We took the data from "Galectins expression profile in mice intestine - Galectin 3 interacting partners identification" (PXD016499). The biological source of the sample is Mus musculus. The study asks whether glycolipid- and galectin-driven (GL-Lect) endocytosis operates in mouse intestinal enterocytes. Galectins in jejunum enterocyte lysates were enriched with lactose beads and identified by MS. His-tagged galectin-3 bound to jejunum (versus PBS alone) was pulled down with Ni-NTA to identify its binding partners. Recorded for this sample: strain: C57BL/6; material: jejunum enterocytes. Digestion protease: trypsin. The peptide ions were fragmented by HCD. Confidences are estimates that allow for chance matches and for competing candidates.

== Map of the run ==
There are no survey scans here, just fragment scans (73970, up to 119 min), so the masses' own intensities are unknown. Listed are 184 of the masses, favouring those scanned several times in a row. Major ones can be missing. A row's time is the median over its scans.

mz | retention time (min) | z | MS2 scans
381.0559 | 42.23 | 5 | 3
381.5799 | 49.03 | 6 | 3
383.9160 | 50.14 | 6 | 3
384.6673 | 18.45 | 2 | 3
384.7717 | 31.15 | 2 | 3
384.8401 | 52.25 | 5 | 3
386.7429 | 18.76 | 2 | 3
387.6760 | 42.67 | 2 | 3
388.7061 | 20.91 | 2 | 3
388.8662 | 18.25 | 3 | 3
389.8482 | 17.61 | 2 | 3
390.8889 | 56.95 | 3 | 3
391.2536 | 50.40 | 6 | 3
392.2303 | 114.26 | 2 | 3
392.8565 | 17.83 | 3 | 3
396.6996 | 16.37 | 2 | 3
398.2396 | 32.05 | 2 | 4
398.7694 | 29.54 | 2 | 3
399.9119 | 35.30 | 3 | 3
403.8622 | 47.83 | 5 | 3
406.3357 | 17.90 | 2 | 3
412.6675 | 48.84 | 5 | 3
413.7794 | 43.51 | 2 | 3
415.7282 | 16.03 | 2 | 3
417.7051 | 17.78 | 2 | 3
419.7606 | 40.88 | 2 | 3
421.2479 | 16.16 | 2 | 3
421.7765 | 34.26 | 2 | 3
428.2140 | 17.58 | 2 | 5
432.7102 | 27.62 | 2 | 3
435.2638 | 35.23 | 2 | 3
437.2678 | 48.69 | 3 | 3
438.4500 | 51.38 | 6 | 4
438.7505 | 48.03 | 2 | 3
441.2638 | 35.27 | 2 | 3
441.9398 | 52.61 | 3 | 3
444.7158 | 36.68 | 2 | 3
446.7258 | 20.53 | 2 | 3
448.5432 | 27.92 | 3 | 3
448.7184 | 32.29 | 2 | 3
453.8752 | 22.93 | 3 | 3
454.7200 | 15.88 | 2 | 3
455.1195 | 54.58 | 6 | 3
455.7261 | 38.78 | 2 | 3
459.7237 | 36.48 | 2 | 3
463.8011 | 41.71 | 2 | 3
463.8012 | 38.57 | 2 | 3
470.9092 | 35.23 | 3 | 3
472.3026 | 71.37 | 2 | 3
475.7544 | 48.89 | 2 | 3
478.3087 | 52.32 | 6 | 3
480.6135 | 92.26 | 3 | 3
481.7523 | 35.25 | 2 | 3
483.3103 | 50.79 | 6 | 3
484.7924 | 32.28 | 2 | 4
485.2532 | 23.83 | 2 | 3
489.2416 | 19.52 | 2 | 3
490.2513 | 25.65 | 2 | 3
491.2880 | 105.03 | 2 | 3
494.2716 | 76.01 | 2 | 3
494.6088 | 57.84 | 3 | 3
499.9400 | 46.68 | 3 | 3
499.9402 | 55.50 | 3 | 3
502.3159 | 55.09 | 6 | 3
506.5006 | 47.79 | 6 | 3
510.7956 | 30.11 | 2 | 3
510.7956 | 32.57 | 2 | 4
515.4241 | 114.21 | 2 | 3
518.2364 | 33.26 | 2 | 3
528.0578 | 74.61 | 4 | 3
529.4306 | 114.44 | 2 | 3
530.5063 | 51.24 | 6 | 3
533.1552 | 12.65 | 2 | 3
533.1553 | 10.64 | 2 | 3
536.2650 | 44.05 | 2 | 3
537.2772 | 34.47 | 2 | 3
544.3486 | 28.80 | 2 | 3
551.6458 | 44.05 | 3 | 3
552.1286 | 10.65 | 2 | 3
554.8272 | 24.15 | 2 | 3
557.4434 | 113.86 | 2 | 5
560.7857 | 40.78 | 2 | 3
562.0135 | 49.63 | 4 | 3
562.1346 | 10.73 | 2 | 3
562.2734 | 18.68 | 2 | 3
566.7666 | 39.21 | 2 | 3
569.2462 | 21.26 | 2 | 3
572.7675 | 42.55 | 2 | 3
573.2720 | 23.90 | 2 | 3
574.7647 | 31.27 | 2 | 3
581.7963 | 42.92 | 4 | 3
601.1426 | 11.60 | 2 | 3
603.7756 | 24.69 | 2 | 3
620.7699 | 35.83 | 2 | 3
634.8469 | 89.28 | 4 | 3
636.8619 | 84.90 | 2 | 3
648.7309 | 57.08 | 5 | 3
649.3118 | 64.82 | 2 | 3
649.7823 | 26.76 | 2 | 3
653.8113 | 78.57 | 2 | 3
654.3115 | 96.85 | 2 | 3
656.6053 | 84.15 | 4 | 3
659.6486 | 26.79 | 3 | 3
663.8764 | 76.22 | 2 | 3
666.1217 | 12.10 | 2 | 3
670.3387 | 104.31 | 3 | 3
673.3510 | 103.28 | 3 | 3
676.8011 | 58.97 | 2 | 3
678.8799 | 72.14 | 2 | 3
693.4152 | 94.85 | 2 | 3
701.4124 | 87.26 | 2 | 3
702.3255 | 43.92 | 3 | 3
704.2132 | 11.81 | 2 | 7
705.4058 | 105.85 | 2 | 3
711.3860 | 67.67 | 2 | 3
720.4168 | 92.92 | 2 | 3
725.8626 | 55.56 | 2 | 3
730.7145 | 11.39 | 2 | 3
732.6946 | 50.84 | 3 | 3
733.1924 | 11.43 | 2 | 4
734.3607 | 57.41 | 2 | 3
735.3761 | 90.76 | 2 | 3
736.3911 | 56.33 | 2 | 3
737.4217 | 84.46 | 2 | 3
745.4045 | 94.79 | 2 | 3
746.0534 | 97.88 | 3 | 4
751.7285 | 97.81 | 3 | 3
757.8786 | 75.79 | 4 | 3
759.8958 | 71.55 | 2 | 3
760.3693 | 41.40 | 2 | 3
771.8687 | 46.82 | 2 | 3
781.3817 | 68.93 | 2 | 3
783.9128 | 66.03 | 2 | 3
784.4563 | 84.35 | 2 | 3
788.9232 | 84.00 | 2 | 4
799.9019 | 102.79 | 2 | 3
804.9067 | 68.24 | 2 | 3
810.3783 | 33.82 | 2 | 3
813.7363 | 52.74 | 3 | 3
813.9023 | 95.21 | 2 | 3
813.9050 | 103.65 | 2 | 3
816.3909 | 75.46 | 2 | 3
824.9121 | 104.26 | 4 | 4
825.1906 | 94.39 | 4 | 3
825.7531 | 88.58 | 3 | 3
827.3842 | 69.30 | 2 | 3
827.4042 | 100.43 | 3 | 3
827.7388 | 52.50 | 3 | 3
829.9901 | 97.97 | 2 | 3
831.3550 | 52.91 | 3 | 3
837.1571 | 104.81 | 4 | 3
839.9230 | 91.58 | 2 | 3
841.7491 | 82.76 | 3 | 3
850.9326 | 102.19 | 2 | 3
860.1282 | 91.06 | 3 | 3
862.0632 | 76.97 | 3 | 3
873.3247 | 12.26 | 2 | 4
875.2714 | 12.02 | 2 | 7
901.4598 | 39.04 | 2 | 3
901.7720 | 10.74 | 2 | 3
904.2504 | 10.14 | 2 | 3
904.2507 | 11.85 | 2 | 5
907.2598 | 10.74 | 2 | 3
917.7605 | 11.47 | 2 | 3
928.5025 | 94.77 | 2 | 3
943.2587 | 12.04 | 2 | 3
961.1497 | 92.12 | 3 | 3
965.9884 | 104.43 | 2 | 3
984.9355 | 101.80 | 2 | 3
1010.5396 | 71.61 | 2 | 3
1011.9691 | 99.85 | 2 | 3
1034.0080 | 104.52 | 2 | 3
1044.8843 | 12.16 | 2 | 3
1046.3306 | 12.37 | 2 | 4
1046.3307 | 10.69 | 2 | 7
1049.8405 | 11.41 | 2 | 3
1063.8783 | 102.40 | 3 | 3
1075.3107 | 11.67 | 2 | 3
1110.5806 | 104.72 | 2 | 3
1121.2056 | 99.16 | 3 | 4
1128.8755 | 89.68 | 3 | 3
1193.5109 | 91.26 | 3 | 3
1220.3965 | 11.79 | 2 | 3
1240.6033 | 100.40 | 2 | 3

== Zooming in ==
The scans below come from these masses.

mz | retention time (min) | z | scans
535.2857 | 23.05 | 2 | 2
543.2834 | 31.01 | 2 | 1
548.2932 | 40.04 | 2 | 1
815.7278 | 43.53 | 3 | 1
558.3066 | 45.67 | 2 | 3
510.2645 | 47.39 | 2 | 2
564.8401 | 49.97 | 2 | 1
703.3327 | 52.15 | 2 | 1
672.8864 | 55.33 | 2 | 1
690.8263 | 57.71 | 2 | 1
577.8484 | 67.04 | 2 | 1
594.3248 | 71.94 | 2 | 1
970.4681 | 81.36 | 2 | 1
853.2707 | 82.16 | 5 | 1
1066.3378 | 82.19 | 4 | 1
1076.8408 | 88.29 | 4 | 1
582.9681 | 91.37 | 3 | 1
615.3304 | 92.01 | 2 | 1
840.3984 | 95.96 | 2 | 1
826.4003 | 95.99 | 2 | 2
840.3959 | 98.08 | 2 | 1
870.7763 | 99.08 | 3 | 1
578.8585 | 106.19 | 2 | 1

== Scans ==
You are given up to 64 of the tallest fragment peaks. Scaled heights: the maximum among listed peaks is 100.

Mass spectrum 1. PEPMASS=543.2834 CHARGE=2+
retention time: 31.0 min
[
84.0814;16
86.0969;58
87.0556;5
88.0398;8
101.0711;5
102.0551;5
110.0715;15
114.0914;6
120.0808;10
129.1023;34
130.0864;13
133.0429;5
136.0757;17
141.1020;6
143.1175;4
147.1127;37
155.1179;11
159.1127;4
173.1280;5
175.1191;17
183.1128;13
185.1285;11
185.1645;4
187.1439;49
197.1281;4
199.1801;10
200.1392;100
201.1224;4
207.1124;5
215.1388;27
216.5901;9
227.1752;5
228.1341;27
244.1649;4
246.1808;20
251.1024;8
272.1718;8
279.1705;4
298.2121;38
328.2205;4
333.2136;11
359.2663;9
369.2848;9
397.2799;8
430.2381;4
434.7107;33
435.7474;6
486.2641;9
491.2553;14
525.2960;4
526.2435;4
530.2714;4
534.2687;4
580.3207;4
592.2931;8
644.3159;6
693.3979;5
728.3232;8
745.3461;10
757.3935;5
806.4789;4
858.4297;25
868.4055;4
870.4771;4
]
Likeliest peptide: NIIH[Oxidation]GSDSVK, probability 90%
Fragment assignments: 200.1392 -> a2 | 86.0969 -> imm L/I | 147.1127 -> y1 | 129.1023 -> y1-H2O | 228.1341 -> b2 | 858.4297 -> y8 | 246.1808 -> y2 | 84.0814 -> imm K-NH3 | 110.0715 -> imm H | 130.0864 -> y1-NH3 | 333.2136 -> y3 | 745.3461 -> y7 | 199.1801 -> int II-CO | 486.2641 -> y9++ | 592.2931 -> y6 | 728.3232 -> y7-NH3 | 88.0398 -> imm D | 87.0556 -> a1 | 227.1752 -> int II

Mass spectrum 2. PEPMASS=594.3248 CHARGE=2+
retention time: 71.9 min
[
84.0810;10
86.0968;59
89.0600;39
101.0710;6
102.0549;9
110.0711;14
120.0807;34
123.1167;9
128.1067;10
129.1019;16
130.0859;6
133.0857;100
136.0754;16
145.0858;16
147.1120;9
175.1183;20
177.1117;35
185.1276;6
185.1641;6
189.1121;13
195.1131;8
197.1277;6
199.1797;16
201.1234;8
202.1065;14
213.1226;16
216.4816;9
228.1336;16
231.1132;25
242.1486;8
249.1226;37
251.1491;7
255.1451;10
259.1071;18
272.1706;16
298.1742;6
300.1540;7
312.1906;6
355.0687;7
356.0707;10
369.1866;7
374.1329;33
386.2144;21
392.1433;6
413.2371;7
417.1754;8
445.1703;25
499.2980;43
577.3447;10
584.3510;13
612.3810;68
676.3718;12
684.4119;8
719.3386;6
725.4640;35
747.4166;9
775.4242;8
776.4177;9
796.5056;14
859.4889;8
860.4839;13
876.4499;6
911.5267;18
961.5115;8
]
Likeliest peptide: EFDALLINPR, probability 99%
Fragment assignments: 612.3810 -> y5 | 86.0968 -> imm L/I | 499.2980 -> y4 | 249.1226 -> a2 | 725.4640 -> y6 | 120.0807 -> imm F | 374.1329 -> b3-H2O | 445.1703 -> b4-H2O | 386.2144 -> y3 | 175.1183 -> y1 | 259.1071 -> b2-H2O | 911.5267 -> y8 | 228.1336 -> int IN | 272.1706 -> y2 | 796.5056 -> y7 | 255.1451 -> y2-NH3 | 102.0549 -> a1 | 369.1866 -> y3-NH3 | 300.1540 -> int DAL | 413.2371 -> int DALL | 392.1433 -> b3 | 185.1276 -> int AL

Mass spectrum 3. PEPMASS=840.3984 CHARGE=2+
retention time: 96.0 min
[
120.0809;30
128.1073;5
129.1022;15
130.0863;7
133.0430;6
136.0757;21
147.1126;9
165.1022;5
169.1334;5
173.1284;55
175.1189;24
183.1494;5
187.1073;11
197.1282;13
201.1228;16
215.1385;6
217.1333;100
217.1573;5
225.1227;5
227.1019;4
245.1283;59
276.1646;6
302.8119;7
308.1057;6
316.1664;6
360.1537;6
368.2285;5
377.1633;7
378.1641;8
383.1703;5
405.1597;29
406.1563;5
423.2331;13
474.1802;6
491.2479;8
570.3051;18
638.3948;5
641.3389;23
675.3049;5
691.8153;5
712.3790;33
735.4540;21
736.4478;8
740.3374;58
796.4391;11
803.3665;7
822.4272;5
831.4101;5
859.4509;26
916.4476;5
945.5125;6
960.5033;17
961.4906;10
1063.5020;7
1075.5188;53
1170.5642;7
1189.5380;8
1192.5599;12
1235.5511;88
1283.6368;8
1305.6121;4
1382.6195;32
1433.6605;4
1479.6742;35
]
Likeliest peptide: TVPFC[Carbamidomethyl]S[Formyl]TFAAFFTR, probability 90%
Fragment assignments: 217.1333 -> int PF-CO | 1235.5511 -> y10 | 245.1283 -> int PF | 740.3374 -> y12++ | 173.1284 -> a2 | 1075.5188 -> y9 | 1479.6742 -> y12 | 712.3790 -> y6 | 1382.6195 -> y11 | 120.0809 -> imm F | 405.1597 -> int PFC[Carbamidomethyl] | 859.4509 -> y7 | 175.1189 -> y1 | 641.3389 -> y5 | 570.3051 -> y4 | 960.5033 -> y8 | 201.1228 -> b2 | 423.2331 -> y3 | 197.1282 -> int VP | 308.1057 -> int FC[Carbamidomethyl] | 133.0430 -> imm C(cam) | 276.1646 -> y2 | 691.8153 -> y11++ | 169.1334 -> int VP-CO

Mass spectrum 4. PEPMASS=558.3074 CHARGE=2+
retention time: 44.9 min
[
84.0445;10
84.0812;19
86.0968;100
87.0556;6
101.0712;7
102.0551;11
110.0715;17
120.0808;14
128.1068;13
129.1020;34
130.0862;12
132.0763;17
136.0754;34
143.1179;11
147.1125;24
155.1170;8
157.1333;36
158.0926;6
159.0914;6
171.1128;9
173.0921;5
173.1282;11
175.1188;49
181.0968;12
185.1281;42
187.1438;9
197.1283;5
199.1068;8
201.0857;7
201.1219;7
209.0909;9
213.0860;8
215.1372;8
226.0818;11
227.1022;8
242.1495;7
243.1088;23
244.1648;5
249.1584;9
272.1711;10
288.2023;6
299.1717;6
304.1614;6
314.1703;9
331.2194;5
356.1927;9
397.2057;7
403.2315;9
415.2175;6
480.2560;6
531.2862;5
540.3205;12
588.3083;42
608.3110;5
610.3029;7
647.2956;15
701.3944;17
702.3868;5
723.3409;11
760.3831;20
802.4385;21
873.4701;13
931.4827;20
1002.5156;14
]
Likeliest peptide: IAETLGNIER, probability 99%
Fragment assignments: 86.0968 -> imm L/I | 175.1188 -> y1 | 185.1281 -> b2 | 588.3083 -> y5 | 157.1333 -> a2 | 802.4385 -> y7 | 931.4827 -> y8 | 701.3944 -> y6 | 1002.5156 -> y9 | 143.1179 -> int LG-CO | 102.0551 -> imm E | 84.0445 -> imm E-H2O | 171.1128 -> int LG | 314.1703 -> b3 | 187.1438 -> int TL-CO | 215.1372 -> int TL | 201.0857 -> int AE | 397.2057 -> b4-H2O | 87.0556 -> imm N | 158.0926 -> y1-NH3 | 304.1614 -> y2 | 415.2175 -> b4 | 531.2862 -> y4 | 173.0921 -> int AE-CO | 197.1283 -> int TL-H2O
Looks chimeric with: NQLIEDVER, 2+, precursor 558.29. Ions: 243.1088 -> b2 | 356.1927 -> b3 | 403.2315 -> y3 | 647.2956 -> y5 | 760.3831 -> y6 | 873.4701 -> y7

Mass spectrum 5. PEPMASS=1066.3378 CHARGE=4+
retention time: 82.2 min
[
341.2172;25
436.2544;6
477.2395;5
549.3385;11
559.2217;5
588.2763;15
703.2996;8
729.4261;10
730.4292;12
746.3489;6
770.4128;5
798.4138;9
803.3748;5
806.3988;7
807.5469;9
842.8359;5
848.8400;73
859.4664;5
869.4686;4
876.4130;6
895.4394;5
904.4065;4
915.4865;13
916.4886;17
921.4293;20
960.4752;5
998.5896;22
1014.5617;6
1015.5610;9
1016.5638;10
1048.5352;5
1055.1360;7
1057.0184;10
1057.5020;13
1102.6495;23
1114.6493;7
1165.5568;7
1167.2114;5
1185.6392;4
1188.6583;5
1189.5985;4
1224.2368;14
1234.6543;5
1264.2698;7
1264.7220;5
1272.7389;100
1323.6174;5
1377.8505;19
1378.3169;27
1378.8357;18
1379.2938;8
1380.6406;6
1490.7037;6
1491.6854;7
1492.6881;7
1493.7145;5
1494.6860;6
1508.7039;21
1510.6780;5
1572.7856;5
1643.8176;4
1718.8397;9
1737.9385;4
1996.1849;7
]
Likeliest peptide: LSSSFGNLDPFGTGQPLPPLQIPQQSAQHSIVLPLKKPPK, probability 90%
Fragment assignments: 1272.7389 -> y23++ | 848.8400 -> y23+++ | 341.2172 -> y3 | 998.5896 -> y18++ | 1508.7039 -> b15 | 921.4293 -> b9 | 1377.8505 -> y25++ | 588.2763 -> int PFGTGQ | 1224.2368 -> y22++ | 549.3385 -> int PPLQI | 807.5469 -> y7 | 1718.8397 -> b17 | 1114.6493 -> y31+++ | 1165.5568 -> b11 | 1492.6881 -> b15-NH3 13C | 1491.6854 -> b15-NH3 | 806.3988 -> b8 | 1055.1360 -> y19++ | 1996.1849 -> y18 | 1490.7037 -> b15-H2O | 1380.6406 -> b14 | 436.2544 -> int QPLP | 1167.2114 -> y21-NH3++ | 1323.6174 -> b13 | 904.4065 -> b9-NH3

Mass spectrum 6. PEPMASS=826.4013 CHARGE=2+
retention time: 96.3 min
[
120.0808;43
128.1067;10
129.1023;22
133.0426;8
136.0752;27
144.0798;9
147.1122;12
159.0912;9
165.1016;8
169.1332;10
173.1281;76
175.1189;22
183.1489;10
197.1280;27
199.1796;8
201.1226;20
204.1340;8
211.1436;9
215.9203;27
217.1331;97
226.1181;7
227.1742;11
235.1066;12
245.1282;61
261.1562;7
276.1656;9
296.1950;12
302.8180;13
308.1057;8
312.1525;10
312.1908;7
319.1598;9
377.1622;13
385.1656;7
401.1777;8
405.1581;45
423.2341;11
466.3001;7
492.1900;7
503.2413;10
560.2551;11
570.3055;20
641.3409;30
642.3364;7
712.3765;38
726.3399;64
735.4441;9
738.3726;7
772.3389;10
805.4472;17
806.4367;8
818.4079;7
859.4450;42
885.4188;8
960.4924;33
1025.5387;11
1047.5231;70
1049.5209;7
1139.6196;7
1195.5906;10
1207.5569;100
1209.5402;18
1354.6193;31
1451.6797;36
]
Relative to scan 3, the neutral mass is about 27.99 Da lighter. Shared peaks include that scan's y1, y2, y3, y4, y5, y6, y7 and y8. Moved by the same mass, divided by the ion's charge: scan 3's y9 to 1047.5231, y10 to 1207.5569, y11 to 1354.6193, y12 to 1451.6797, y12++ to 726.3399.
Likeliest peptide: TVPFC[Carbamidomethyl]STFAAFFTR, probability 99%
Fragment assignments: 1207.5569 -> y10 | 217.1331 -> int PF-CO | 173.1281 -> a2 | 1047.5231 -> y9 | 726.3399 -> y12++ | 245.1282 -> int PF | 405.1581 -> int PFC[Carbamidomethyl] | 120.0808 -> imm F | 859.4450 -> y7 | 712.3765 -> y6 | 1451.6797 -> y12 | 960.4924 -> y8 | 1354.6193 -> y11 | 641.3409 -> y5 | 197.1280 -> int VP | 175.1189 -> y1 | 201.1226 -> b2 | 570.3055 -> y4 | 423.2341 -> y3 | 169.1332 -> int VP-CO | 276.1656 -> y2 | 308.1057 -> int FC[Carbamidomethyl] | 133.0426 -> imm C(cam) | 492.1900 -> int PFC[Carbamidomethyl]S

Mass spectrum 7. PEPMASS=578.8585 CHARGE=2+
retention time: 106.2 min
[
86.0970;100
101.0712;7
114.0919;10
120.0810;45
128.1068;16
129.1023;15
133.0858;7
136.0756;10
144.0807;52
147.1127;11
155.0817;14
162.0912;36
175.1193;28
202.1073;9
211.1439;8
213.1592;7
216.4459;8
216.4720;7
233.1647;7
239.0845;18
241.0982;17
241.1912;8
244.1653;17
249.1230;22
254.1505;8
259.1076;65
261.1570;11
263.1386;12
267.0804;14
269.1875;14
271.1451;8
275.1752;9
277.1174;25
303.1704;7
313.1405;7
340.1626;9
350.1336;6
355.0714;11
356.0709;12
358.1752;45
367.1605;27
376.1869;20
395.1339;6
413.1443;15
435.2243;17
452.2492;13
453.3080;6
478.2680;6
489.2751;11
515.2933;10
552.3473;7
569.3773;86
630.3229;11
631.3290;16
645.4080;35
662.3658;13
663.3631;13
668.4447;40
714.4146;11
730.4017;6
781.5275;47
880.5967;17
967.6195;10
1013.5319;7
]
Likeliest peptide: [Acetyl]-FSVLVPLLAR, probability 85%
Fragment assignments: 86.0970 -> imm L/I | 569.3773 -> y5 | 259.1076 -> b2-H2O | 781.5275 -> y7 | 358.1752 -> b3-H2O | 120.0810 -> imm F | 668.4447 -> y6 | 162.0912 -> a1 | 175.1193 -> y1 | 277.1174 -> b2 | 249.1230 -> a2 | 376.1869 -> b3 | 880.5967 -> y8 | 489.2751 -> b4 | 967.6195 -> y9 | 211.1439 -> int PL | 552.3473 -> y5-NH3 | 213.1592 -> int VL

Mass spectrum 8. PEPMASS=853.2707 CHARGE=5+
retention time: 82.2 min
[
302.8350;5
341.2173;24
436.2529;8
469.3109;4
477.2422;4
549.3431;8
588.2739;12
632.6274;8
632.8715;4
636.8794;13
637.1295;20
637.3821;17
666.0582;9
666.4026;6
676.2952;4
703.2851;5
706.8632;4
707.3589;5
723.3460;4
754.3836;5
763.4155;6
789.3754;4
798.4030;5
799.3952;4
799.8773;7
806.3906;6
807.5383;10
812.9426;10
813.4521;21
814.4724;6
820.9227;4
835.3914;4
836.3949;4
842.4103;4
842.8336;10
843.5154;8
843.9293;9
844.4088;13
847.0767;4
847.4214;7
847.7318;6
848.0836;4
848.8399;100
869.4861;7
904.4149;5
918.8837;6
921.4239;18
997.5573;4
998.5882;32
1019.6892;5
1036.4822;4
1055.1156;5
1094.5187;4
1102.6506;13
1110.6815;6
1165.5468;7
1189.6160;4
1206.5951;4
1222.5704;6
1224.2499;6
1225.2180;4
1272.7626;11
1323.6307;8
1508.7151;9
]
Same neutral mass as scan 5, at another charge and at about the same time. Recurring here: that scan's b15, y3, y7, y18++, y19++, y22++, y23++ and y23+++.
Likeliest peptide: LSSSFGNLDPFGTGQPLPPLQIPQQSAQHSIVLPLKKPPK, probability 90%
Fragment assignments: 848.8399 -> y23+++ | 998.5882 -> y18++ | 341.2173 -> y3 | 921.4239 -> b9 | 588.2739 -> int PFGTGQ | 1272.7626 -> y23++ | 807.5383 -> y7 | 666.0582 -> y18+++ | 1508.7151 -> b15 | 1323.6307 -> b13 | 436.2529 -> int QPLP | 1165.5468 -> b11 | 1224.2499 -> y22++ | 806.3906 -> b8 | 1222.5704 -> b12 | 918.8837 -> y25+++ | 1055.1156 -> y19++ | 904.4149 -> b9-NH3 | 1019.6892 -> y9 | 676.2952 -> b7-NH3 | 789.3754 -> b8-NH3 | 469.3109 -> y4

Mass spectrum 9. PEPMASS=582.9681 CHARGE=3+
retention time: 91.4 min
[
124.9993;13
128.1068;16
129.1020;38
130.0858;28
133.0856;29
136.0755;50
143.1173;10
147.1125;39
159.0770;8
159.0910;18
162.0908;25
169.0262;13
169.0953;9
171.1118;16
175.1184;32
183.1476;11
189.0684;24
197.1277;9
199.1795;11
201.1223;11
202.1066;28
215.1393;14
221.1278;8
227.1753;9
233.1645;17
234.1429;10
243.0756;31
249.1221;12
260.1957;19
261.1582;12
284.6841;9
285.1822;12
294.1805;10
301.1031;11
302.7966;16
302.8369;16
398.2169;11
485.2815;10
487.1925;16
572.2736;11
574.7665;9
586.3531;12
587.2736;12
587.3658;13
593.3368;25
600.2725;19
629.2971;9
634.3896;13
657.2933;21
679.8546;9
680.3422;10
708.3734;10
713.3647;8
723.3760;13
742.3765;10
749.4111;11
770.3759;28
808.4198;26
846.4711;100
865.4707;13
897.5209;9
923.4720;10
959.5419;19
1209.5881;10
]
Likeliest peptide: MGLSDFHIPDNLFLK, probability 99%
Fragment assignments: 846.4711 -> y7 | 147.1125 -> y1 | 129.1020 -> y1-H2O | 130.0858 -> y1-NH3 | 808.4198 -> y14++ | 189.0684 -> b2 | 260.1957 -> y2 | 959.5419 -> y8 | 487.1925 -> int SDFH | 723.3760 -> y12++ | 634.3896 -> y5 | 749.4111 -> y6 | 398.2169 -> int FHI | 679.8546 -> y11++

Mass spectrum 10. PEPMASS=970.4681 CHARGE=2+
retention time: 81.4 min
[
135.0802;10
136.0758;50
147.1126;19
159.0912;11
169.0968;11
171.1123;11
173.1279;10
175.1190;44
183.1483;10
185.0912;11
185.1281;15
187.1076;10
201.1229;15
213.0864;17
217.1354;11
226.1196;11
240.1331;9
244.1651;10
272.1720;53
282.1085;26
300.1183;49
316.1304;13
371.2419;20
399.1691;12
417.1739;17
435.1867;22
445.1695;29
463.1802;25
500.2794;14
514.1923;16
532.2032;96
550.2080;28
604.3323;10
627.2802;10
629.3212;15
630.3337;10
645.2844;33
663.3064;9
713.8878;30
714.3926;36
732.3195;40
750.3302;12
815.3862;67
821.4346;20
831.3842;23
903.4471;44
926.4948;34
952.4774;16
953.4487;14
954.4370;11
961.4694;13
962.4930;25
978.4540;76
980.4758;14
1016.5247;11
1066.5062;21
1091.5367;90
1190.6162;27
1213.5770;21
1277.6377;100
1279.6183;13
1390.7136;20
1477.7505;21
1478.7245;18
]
Likeliest peptide: [Delta:H(2)C(2)]-EGSYSISVLYGEEEVPR, probability 90%
Fragment assignments: 1277.6377 -> y11 | 532.2032 -> b5-H2O | 1091.5367 -> y9 | 978.4540 -> y8 | 815.3862 -> y7 | 272.1720 -> y2 | 136.0758 -> imm Y | 300.1183 -> b3 | 175.1190 -> y1 | 732.3195 -> b7-H2O | 645.2844 -> b6-H2O | 445.1695 -> b4-H2O | 550.2080 -> b5 | 1190.6162 -> y10 | 282.1085 -> b3-H2O | 962.4930 -> b9 | 463.1802 -> b4 | 831.3842 -> b8-H2O | 435.1867 -> a4 | 1477.7505 -> y13 | 1390.7136 -> y12 | 371.2419 -> y3 | 213.0864 -> b2 | 629.3212 -> y5 | 201.1229 -> int SI | 500.2794 -> y4 | 961.4694 -> precursor-H2O++ | 750.3302 -> b7 | 185.0912 -> a2 | 169.0968 -> int SV-H2O | 187.1076 -> int SV | 173.1279 -> int SI-CO | 663.3064 -> b6

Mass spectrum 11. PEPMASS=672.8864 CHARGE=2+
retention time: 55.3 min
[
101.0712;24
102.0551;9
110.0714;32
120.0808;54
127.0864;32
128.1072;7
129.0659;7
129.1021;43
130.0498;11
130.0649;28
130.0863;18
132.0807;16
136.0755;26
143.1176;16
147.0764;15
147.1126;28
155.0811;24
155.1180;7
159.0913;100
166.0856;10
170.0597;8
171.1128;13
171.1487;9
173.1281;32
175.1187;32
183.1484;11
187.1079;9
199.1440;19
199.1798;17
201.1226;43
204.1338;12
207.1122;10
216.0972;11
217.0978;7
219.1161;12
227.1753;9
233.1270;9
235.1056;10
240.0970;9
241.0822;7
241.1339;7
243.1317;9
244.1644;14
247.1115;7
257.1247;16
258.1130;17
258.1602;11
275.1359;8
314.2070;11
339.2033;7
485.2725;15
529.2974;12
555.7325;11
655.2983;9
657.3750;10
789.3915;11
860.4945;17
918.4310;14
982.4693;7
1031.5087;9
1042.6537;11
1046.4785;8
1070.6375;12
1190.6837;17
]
Likeliest peptide: GPPLERPLPIQQ, probability 65%
Fragment assignments: 127.0864 -> a2 | 101.0712 -> imm Q | 155.0811 -> b2 | 1190.6837 -> y10 | 860.4945 -> b8 | 258.1130 -> y2-NH3 | 257.1247 -> y2-H2O | 147.0764 -> y1 | 485.2725 -> y4 | 1070.6375 -> b10 | 130.0498 -> y1-NH3 | 102.0551 -> imm E | 275.1359 -> y2 | 129.0659 -> y1-H2O

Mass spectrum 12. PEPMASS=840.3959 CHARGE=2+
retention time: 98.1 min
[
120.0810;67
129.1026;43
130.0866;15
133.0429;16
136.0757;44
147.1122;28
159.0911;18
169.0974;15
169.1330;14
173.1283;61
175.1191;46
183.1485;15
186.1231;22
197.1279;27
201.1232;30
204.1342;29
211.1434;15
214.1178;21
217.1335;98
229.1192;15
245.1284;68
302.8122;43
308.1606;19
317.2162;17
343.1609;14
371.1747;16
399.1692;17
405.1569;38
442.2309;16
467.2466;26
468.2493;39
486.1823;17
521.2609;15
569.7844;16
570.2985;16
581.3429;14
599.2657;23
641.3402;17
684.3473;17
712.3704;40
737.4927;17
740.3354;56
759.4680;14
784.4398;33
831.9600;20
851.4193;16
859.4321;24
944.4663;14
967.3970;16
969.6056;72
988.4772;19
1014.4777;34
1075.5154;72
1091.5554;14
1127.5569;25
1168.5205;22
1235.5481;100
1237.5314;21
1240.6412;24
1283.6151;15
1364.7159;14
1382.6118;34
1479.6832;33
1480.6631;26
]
Same precursor as scan 3, but 2 min later. A modification may sit on another residue here, which would move the fragments between the two sites. Recurring here: scan 3's y5, y6, y7, y9, y10, y11, y12 and y12++.
Likeliest peptide: TVPFC[Carbamidomethyl]ST[Formyl]FAAFFTR, probability 75% or TVPFC[Carbamidomethyl]S[Formyl]TFAAFFTR, probability 15%
Too few site-determining ions to place the modification firmly.
Fragment assignments, taking the likeliest candidate: 1235.5481 -> y10 | 1075.5154 -> y9 | 120.0810 -> imm F | 173.1283 -> a2 | 740.3354 -> y12++ | 175.1191 -> y1 | 712.3704 -> y6 | 405.1569 -> int PFC[Carbamidomethyl] | 1382.6118 -> y11 | 1479.6832 -> y12 | 201.1232 -> b2 | 859.4321 -> y7 | 988.4772 -> y8 | 641.3402 -> y5 | 133.0429 -> imm C(cam) | 570.2985 -> y4

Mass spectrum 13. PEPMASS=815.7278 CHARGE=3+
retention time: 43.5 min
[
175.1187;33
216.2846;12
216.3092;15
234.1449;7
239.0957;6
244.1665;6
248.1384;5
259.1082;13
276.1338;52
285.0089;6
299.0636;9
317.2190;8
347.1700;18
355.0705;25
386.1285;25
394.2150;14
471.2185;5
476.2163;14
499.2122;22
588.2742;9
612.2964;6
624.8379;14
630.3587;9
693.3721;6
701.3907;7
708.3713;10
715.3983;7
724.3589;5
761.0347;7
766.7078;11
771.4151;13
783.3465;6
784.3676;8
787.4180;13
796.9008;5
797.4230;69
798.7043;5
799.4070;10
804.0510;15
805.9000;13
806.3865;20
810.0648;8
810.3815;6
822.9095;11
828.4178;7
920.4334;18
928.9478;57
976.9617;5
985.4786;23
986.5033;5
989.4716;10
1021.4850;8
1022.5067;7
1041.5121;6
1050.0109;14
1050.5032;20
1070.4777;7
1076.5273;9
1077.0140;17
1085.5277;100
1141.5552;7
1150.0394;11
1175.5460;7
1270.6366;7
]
Likeliest peptide: FQAEIPDRLAEGESDNRNQQK, probability 90%
Fragment assignments: 1085.5277 -> y19++ | 928.9478 -> y16++ | 276.1338 -> b2 | 985.4786 -> y17++ | 1050.5032 -> y18++ 13C | 920.4334 -> y16-NH3++ | 347.1700 -> b3 | 1077.0140 -> b19-H2O++ | 1050.0109 -> y18++ | 394.2150 -> y6++ | 476.2163 -> b4 | 787.4180 -> y6 | 259.1082 -> b2-NH3 | 766.7078 -> y20+++ | 822.9095 -> y14++ | 1150.0394 -> b20++ | 989.4716 -> y8 | 588.2742 -> y10++ | 1076.5273 -> y19-H2O++ | 810.0648 -> precursor-NH3+++ | 1175.5460 -> y10 | 1270.6366 -> b11 | 1041.5121 -> y18-NH3++ | 976.9617 -> y17-NH3++ | 248.1384 -> a2

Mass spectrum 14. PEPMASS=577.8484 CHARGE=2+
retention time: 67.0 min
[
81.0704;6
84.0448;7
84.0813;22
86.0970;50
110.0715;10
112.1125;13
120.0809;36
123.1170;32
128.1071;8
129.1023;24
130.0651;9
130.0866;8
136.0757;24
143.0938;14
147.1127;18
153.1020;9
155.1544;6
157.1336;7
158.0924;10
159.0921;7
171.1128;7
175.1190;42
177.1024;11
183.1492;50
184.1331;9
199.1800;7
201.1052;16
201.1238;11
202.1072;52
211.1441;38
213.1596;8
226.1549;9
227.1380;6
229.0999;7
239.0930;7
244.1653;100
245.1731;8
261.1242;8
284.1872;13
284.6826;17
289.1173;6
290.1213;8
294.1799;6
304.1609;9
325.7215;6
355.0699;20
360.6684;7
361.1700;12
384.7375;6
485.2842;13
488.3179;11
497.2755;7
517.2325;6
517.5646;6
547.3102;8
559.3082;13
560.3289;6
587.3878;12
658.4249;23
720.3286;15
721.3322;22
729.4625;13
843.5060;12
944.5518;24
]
Likeliest peptide: [Delta:H(2)C(2)]-LATNAAVTVLR, probability 80%
Fragment assignments: 86.0970 -> imm L/I | 183.1492 -> a2 | 175.1190 -> y1 | 211.1441 -> b2 | 944.5518 -> y9 | 658.4249 -> y6 | 729.4625 -> y7 | 112.1125 -> a1 | 843.5060 -> y8 | 587.3878 -> y5 | 488.3179 -> y4 | 158.0924 -> y1-NH3 | 497.2755 -> b5 | 294.1799 -> b3-H2O

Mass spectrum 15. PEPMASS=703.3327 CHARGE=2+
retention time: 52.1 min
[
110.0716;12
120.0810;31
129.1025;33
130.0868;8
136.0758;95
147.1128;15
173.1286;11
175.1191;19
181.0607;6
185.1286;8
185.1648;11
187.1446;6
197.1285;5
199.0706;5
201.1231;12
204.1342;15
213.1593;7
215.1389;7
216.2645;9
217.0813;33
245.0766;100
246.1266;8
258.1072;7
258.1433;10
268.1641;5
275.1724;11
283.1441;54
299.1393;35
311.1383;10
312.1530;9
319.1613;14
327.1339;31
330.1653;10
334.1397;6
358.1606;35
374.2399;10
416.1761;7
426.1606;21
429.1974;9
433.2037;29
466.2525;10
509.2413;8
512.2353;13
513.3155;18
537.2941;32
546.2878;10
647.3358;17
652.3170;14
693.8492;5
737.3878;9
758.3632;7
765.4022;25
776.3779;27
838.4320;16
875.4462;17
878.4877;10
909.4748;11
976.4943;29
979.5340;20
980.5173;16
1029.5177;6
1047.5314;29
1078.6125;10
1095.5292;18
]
Likeliest peptide: YFDAATAEYVQK, probability 99%
Fragment assignments: 136.0758 -> imm Y | 283.1441 -> a2 | 129.1025 -> y1-H2O | 537.2941 -> y4 | 120.0810 -> imm F | 426.1606 -> b3 | 1095.5292 -> y10 | 838.4320 -> y7 | 980.5173 -> y9 | 147.1128 -> y1 | 275.1724 -> y2 | 909.4748 -> y8 | 258.1433 -> y2-NH3 | 311.1383 -> b2 | 374.2399 -> y3 | 737.3878 -> y6 | 130.0868 -> y1-NH3 | 258.1072 -> int DAA | 334.1397 -> int FDA

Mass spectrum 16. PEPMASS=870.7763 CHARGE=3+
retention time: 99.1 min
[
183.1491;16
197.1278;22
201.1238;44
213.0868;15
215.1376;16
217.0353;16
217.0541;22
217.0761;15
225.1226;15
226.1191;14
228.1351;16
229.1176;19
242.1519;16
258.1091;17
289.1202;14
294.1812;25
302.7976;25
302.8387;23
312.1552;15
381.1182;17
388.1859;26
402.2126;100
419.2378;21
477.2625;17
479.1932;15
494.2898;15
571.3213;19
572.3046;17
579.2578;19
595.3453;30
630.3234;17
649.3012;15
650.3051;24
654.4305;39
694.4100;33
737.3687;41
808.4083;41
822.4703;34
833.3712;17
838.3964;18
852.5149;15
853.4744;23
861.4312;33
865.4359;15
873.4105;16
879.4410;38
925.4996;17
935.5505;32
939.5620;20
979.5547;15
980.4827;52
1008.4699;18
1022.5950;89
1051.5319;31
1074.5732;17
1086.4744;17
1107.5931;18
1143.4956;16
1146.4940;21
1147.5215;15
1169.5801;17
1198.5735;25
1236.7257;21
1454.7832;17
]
Likeliest peptide: EDKGQESVGSEVETLSIQVTSLFK, probability 90%
Fragment assignments: 1022.5950 -> y9 | 822.4703 -> y7 | 694.4100 -> y6 | 935.5505 -> y8 | 595.3453 -> y5 | 294.1812 -> y2 | 1146.4940 -> b11 | 1236.7257 -> y11 | 838.3964 -> b16++ | 477.2625 -> y4-NH3 | 873.4105 -> b8 | 494.2898 -> y4

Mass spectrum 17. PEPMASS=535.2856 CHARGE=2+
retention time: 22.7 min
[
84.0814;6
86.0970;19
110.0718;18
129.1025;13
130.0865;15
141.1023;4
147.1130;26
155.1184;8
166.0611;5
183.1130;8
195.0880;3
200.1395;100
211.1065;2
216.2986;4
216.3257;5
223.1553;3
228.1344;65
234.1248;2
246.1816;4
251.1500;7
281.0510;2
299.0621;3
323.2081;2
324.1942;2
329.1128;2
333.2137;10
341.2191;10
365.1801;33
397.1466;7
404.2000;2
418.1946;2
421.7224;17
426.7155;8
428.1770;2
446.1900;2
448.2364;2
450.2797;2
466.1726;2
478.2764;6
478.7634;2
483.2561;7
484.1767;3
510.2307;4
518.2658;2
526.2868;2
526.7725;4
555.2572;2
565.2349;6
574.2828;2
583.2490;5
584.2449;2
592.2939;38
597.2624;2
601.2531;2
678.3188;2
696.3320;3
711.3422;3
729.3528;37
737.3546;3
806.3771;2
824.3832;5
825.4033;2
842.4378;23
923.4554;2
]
Compared with scan 1, this peptide measures about 16.00 Da lighter. The peaks in common include that scan's b2, y1, y2, y3 and y6. Shifted by that mass: scan 1's y7 to 729.3528, y8 to 842.4378.
Likeliest peptide: NIIHGSDSVK, probability 99%
Fragment assignments: 200.1395 -> a2 | 228.1344 -> b2 | 592.2939 -> y6 | 729.3528 -> y7 | 365.1801 -> y7++ | 147.1130 -> y1 | 842.4378 -> y8 | 86.0970 -> imm L/I | 110.0718 -> imm H | 421.7224 -> y8++ | 130.0865 -> y1-NH3 | 129.1025 -> y1-H2O | 333.2137 -> y3 | 341.2191 -> b3 | 251.1500 -> int IH | 397.1466 -> int HGSD | 478.2764 -> b4 | 84.0814 -> imm K-NH3 | 824.3832 -> b8 | 526.7725 -> precursor-NH3++ | 246.1816 -> y2 | 711.3422 -> y7-H2O | 737.3546 -> b7 | 223.1553 -> int IH-CO | 195.0880 -> int HG | 806.3771 -> b8-H2O | 574.2828 -> y6-H2O | 323.2081 -> b3-H2O | 450.2797 -> a4 | 825.4033 -> y8-NH3 | 448.2364 -> y4 | 923.4554 -> b9 | 211.1065 -> b2-NH3 | 324.1942 -> b3-NH3

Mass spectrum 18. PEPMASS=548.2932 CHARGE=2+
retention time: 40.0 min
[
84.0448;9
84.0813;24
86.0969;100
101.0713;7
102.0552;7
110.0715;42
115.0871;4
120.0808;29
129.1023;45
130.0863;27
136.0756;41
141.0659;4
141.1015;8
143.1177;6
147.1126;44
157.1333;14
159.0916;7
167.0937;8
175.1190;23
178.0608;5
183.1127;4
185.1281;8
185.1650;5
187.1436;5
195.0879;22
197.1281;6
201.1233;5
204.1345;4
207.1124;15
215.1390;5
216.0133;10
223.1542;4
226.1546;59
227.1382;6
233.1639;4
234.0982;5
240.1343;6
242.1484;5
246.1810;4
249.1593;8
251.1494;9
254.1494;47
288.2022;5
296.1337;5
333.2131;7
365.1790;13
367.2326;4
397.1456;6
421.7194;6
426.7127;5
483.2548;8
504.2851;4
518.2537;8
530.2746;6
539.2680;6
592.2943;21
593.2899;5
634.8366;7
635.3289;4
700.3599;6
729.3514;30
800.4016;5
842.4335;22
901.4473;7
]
Compared with scan 17, the neutral mass is about 26.02 Da heavier. The peaks in common include scan 17's y1, y2, y3, y6, y7, y7++, y8 and y8++. Shifted by that mass: scan 17's b2 to 254.1494, b3 to 367.2326.
Likeliest peptide: [Delta:H(2)C(2)]-NIIHGSDSVK, probability 85%
Fragment assignments: 86.0969 -> imm L/I | 226.1546 -> a2 | 254.1494 -> b2 | 129.1023 -> y1-H2O | 147.1126 -> y1 | 110.0715 -> imm H | 729.3514 -> y7 | 130.0863 -> y1-NH3 | 84.0813 -> imm K-NH3 | 842.4335 -> y8 | 195.0879 -> int HG | 592.2943 -> y6 | 365.1790 -> y7++ | 251.1494 -> int IH | 167.0937 -> int HG-CO | 333.2131 -> y3 | 421.7194 -> y8++ | 397.1456 -> int HGSD | 141.0659 -> b1 | 367.2326 -> b3 | 223.1542 -> int IH-CO | 246.1810 -> y2

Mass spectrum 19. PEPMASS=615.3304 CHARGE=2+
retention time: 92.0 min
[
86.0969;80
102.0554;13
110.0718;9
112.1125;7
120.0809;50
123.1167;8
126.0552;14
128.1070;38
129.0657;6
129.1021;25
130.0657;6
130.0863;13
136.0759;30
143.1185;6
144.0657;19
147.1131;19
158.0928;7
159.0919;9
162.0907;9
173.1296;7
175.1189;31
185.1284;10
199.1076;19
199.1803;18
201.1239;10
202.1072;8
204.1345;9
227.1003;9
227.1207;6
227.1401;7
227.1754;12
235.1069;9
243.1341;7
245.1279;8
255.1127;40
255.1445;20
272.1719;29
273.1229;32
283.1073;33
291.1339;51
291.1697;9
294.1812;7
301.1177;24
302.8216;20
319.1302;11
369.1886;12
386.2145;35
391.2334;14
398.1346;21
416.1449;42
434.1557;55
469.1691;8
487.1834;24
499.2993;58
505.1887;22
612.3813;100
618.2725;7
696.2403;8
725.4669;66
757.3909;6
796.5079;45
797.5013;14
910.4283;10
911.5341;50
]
Compared with scan 2, the neutral mass is about 42.01 Da heavier. Recurring here: scan 2's y1, y2, y3, y4, y5, y6, y7 and y8. Moved by the same mass: scan 2's b3 to 434.1557.
Likeliest peptide: [Acetyl]-EFDALLINPR, probability 70%
Fragment assignments: 612.3813 -> y5 | 86.0969 -> imm L/I | 725.4669 -> y6 | 499.2993 -> y4 | 434.1557 -> b3 | 291.1339 -> a2 | 120.0809 -> imm F | 911.5341 -> y8 | 796.5079 -> y7 | 416.1449 -> b3-H2O | 386.2145 -> y3 | 175.1189 -> y1 | 272.1719 -> y2 | 487.1834 -> b4-H2O | 301.1177 -> b2-H2O | 505.1887 -> b4 | 255.1445 -> y2-NH3 | 144.0657 -> a1 | 199.1803 -> int LL-CO | 102.0554 -> imm E | 227.1754 -> int LL | 369.1886 -> y3-NH3 | 319.1302 -> b2 | 185.1284 -> int AL | 618.2725 -> b5 | 158.0928 -> y1-NH3

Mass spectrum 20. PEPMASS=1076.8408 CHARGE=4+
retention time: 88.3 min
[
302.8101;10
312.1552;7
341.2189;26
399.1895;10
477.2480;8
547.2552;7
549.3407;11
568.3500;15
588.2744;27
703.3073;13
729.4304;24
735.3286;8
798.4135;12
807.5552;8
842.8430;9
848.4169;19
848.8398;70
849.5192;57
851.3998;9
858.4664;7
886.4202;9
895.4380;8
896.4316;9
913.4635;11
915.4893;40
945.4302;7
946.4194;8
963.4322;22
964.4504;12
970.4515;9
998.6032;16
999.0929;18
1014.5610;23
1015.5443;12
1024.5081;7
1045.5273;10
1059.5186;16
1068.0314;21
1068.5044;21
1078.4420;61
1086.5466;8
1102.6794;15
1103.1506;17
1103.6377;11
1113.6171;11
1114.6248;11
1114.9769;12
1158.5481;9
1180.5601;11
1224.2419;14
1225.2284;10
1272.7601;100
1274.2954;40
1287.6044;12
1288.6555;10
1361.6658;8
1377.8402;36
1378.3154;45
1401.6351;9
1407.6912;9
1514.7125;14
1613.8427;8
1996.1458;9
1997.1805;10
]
Likeliest peptide: [Acetyl]-LSSSFGNLDPFGTGQPLPPLQIPQQSAQHSIVLPLKKPPK, probability 25%
Fragment assignments: 1272.7601 -> y23++ | 848.8398 -> y23+++ | 1377.8402 -> y25++ | 588.2744 -> int PFGTGQ | 341.2189 -> y3 | 963.4322 -> b9 | 848.4169 -> b8 | 998.6032 -> y18++ | 1224.2419 -> y22++ | 1114.6248 -> y31+++ | 549.3407 -> int PPLQI | 399.1895 -> b4-H2O | 1996.1458 -> y18 | 735.3286 -> b7 | 807.5552 -> y7 | 946.4194 -> b9-NH3 | 945.4302 -> b9-H2O | 312.1552 -> b3-H2O

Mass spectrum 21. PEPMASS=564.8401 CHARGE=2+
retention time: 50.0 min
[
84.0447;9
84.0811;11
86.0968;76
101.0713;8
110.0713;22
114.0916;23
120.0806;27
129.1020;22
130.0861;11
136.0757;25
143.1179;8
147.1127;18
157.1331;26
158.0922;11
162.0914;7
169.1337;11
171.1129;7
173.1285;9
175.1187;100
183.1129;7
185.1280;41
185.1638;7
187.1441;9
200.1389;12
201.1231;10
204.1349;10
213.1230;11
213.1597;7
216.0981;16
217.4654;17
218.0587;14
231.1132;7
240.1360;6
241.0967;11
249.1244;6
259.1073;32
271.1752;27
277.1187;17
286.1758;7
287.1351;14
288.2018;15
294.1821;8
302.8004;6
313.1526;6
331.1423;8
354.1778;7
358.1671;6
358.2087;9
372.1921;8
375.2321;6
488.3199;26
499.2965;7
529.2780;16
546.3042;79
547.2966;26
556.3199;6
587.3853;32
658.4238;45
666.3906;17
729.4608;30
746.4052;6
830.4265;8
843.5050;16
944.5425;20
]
Likeliest peptide: LATNAAVTVLR, probability 99%
Fragment assignments: 175.1187 -> y1 | 86.0968 -> imm L/I | 658.4238 -> y6 | 185.1280 -> b2 | 587.3853 -> y5 | 729.4608 -> y7 | 271.1752 -> y2-NH3 | 157.1331 -> a2 | 488.3199 -> y4 | 944.5425 -> y9 | 843.5050 -> y8 | 216.0981 -> int TN | 288.2018 -> y2 | 287.1351 -> int ATN | 158.0922 -> y1-NH3 | 201.1231 -> int VT | 173.1285 -> int VT-CO | 143.1179 -> int AV-CO | 183.1129 -> int VT-H2O | 286.1758 -> b3 | 499.2965 -> y10-H2O++ | 171.1129 -> int AV | 185.1638 -> int VL-CO | 213.1597 -> int VL

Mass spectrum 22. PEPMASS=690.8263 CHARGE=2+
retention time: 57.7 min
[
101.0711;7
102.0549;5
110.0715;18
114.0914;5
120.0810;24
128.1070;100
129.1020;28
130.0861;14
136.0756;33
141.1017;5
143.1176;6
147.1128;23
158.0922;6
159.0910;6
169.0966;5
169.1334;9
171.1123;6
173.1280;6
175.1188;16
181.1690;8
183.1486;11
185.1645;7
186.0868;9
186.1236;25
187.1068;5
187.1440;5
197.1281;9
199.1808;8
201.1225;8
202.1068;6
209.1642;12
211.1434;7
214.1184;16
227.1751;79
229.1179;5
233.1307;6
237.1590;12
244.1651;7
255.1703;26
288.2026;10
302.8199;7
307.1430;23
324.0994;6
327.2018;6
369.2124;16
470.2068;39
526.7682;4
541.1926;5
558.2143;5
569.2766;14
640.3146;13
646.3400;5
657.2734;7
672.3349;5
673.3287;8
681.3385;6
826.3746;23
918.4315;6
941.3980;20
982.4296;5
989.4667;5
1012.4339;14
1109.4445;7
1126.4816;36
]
Likeliest peptide: [Acetyl]-LVNADGEAVYC[Carbamidomethyl]K, probability 75%
Fragment assignments: 128.1070 -> a1 | 227.1751 -> a2 | 470.2068 -> y3 | 1126.4816 -> y10 | 136.0756 -> imm Y | 129.1020 -> y1-H2O | 255.1703 -> b2 | 186.1236 -> int VN-CO | 147.1128 -> y1 | 826.3746 -> y7 | 307.1430 -> y2 | 941.3980 -> y8 | 369.2124 -> b3 | 214.1184 -> int VN | 569.2766 -> y4 | 1012.4339 -> y9 | 130.0861 -> y1-NH3 | 640.3146 -> y5 | 237.1590 -> b2-H2O | 186.0868 -> int NA | 143.1176 -> int AV-CO | 171.1123 -> int AV | 158.0922 -> int NA-CO | 324.0994 -> int YC[Carbamidomethyl] | 102.0549 -> imm E

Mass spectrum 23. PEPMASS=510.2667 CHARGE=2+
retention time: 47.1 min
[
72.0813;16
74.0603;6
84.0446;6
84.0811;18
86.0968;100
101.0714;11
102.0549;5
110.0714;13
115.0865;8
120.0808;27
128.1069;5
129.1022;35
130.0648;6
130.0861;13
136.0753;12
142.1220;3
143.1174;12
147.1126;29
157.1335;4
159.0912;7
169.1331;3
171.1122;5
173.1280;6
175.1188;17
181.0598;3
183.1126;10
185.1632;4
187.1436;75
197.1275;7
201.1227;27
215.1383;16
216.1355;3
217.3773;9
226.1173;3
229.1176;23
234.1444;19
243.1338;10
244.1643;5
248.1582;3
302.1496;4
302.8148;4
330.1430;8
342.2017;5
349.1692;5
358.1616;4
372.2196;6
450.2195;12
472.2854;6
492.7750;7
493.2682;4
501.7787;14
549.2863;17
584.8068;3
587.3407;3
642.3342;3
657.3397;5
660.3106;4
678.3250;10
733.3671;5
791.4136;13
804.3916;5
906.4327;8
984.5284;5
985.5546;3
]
Likeliest peptide: LDLEVTDSK, probability 99%
Fragment assignments: 86.0968 -> imm L/I | 129.1022 -> y1-H2O | 147.1126 -> y1 | 201.1227 -> a2 | 229.1176 -> b2 | 234.1444 -> y2 | 84.0811 -> imm K-NH3 | 549.2863 -> y5 | 215.1383 -> int LE-CO | 72.0813 -> imm V | 791.4136 -> y7 | 130.0861 -> y1-NH3 | 450.2195 -> y4 | 243.1338 -> int LE | 678.3250 -> y6 | 906.4327 -> y8 | 84.0446 -> imm E-H2O | 74.0603 -> imm T | 102.0549 -> imm E | 349.1692 -> y3 | 342.2017 -> b3 | 358.1616 -> int DLE | 216.1355 -> y2-H2O

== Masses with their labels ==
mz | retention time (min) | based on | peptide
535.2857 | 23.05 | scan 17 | NIIHGSDSVK
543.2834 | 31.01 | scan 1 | NIIH[Oxidation]GSDSVK
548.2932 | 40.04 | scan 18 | [Delta:H(2)C(2)]-NIIHGSDSVK
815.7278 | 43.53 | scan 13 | FQAEIPDRLAEGESDNRNQQK
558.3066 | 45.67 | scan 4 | IAETLGNIER
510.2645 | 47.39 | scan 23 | LDLEVTDSK
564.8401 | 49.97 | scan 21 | LATNAAVTVLR
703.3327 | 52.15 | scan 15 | YFDAATAEYVQK
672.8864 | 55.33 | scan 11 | GPPLERPLPIQQ (uncertain)
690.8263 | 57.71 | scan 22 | [Acetyl]-LVNADGEAVYC[Carbamidomethyl]K (uncertain)
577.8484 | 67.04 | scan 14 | [Delta:H(2)C(2)]-LATNAAVTVLR (uncertain)
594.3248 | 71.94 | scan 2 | EFDALLINPR
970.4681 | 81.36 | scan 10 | [Delta:H(2)C(2)]-EGSYSISVLYGEEEVPR
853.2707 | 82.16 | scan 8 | LSSSFGNLDPFGTGQPLPPLQIPQQSAQHSIVLPLKKPPK
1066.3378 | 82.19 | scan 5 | LSSSFGNLDPFGTGQPLPPLQIPQQSAQHSIVLPLKKPPK
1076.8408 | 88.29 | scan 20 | [Acetyl]-LSSSFGNLDPFGTGQPLPPLQIPQQSAQHSIVLPLKKPPK (only a guess)
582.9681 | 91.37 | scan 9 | MGLSDFHIPDNLFLK
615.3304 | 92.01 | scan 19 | [Acetyl]-EFDALLINPR (uncertain)
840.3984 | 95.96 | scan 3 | TVPFC[Carbamidomethyl]S[Formyl]TFAAFFTR
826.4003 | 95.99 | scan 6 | TVPFC[Carbamidomethyl]STFAAFFTR
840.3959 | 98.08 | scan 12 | TVPFC[Carbamidomethyl]ST[Formyl]FAAFFTR (site uncertain)
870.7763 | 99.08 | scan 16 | EDKGQESVGSEVETLSIQVTSLFK
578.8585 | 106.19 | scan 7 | [Acetyl]-FSVLVPLLAR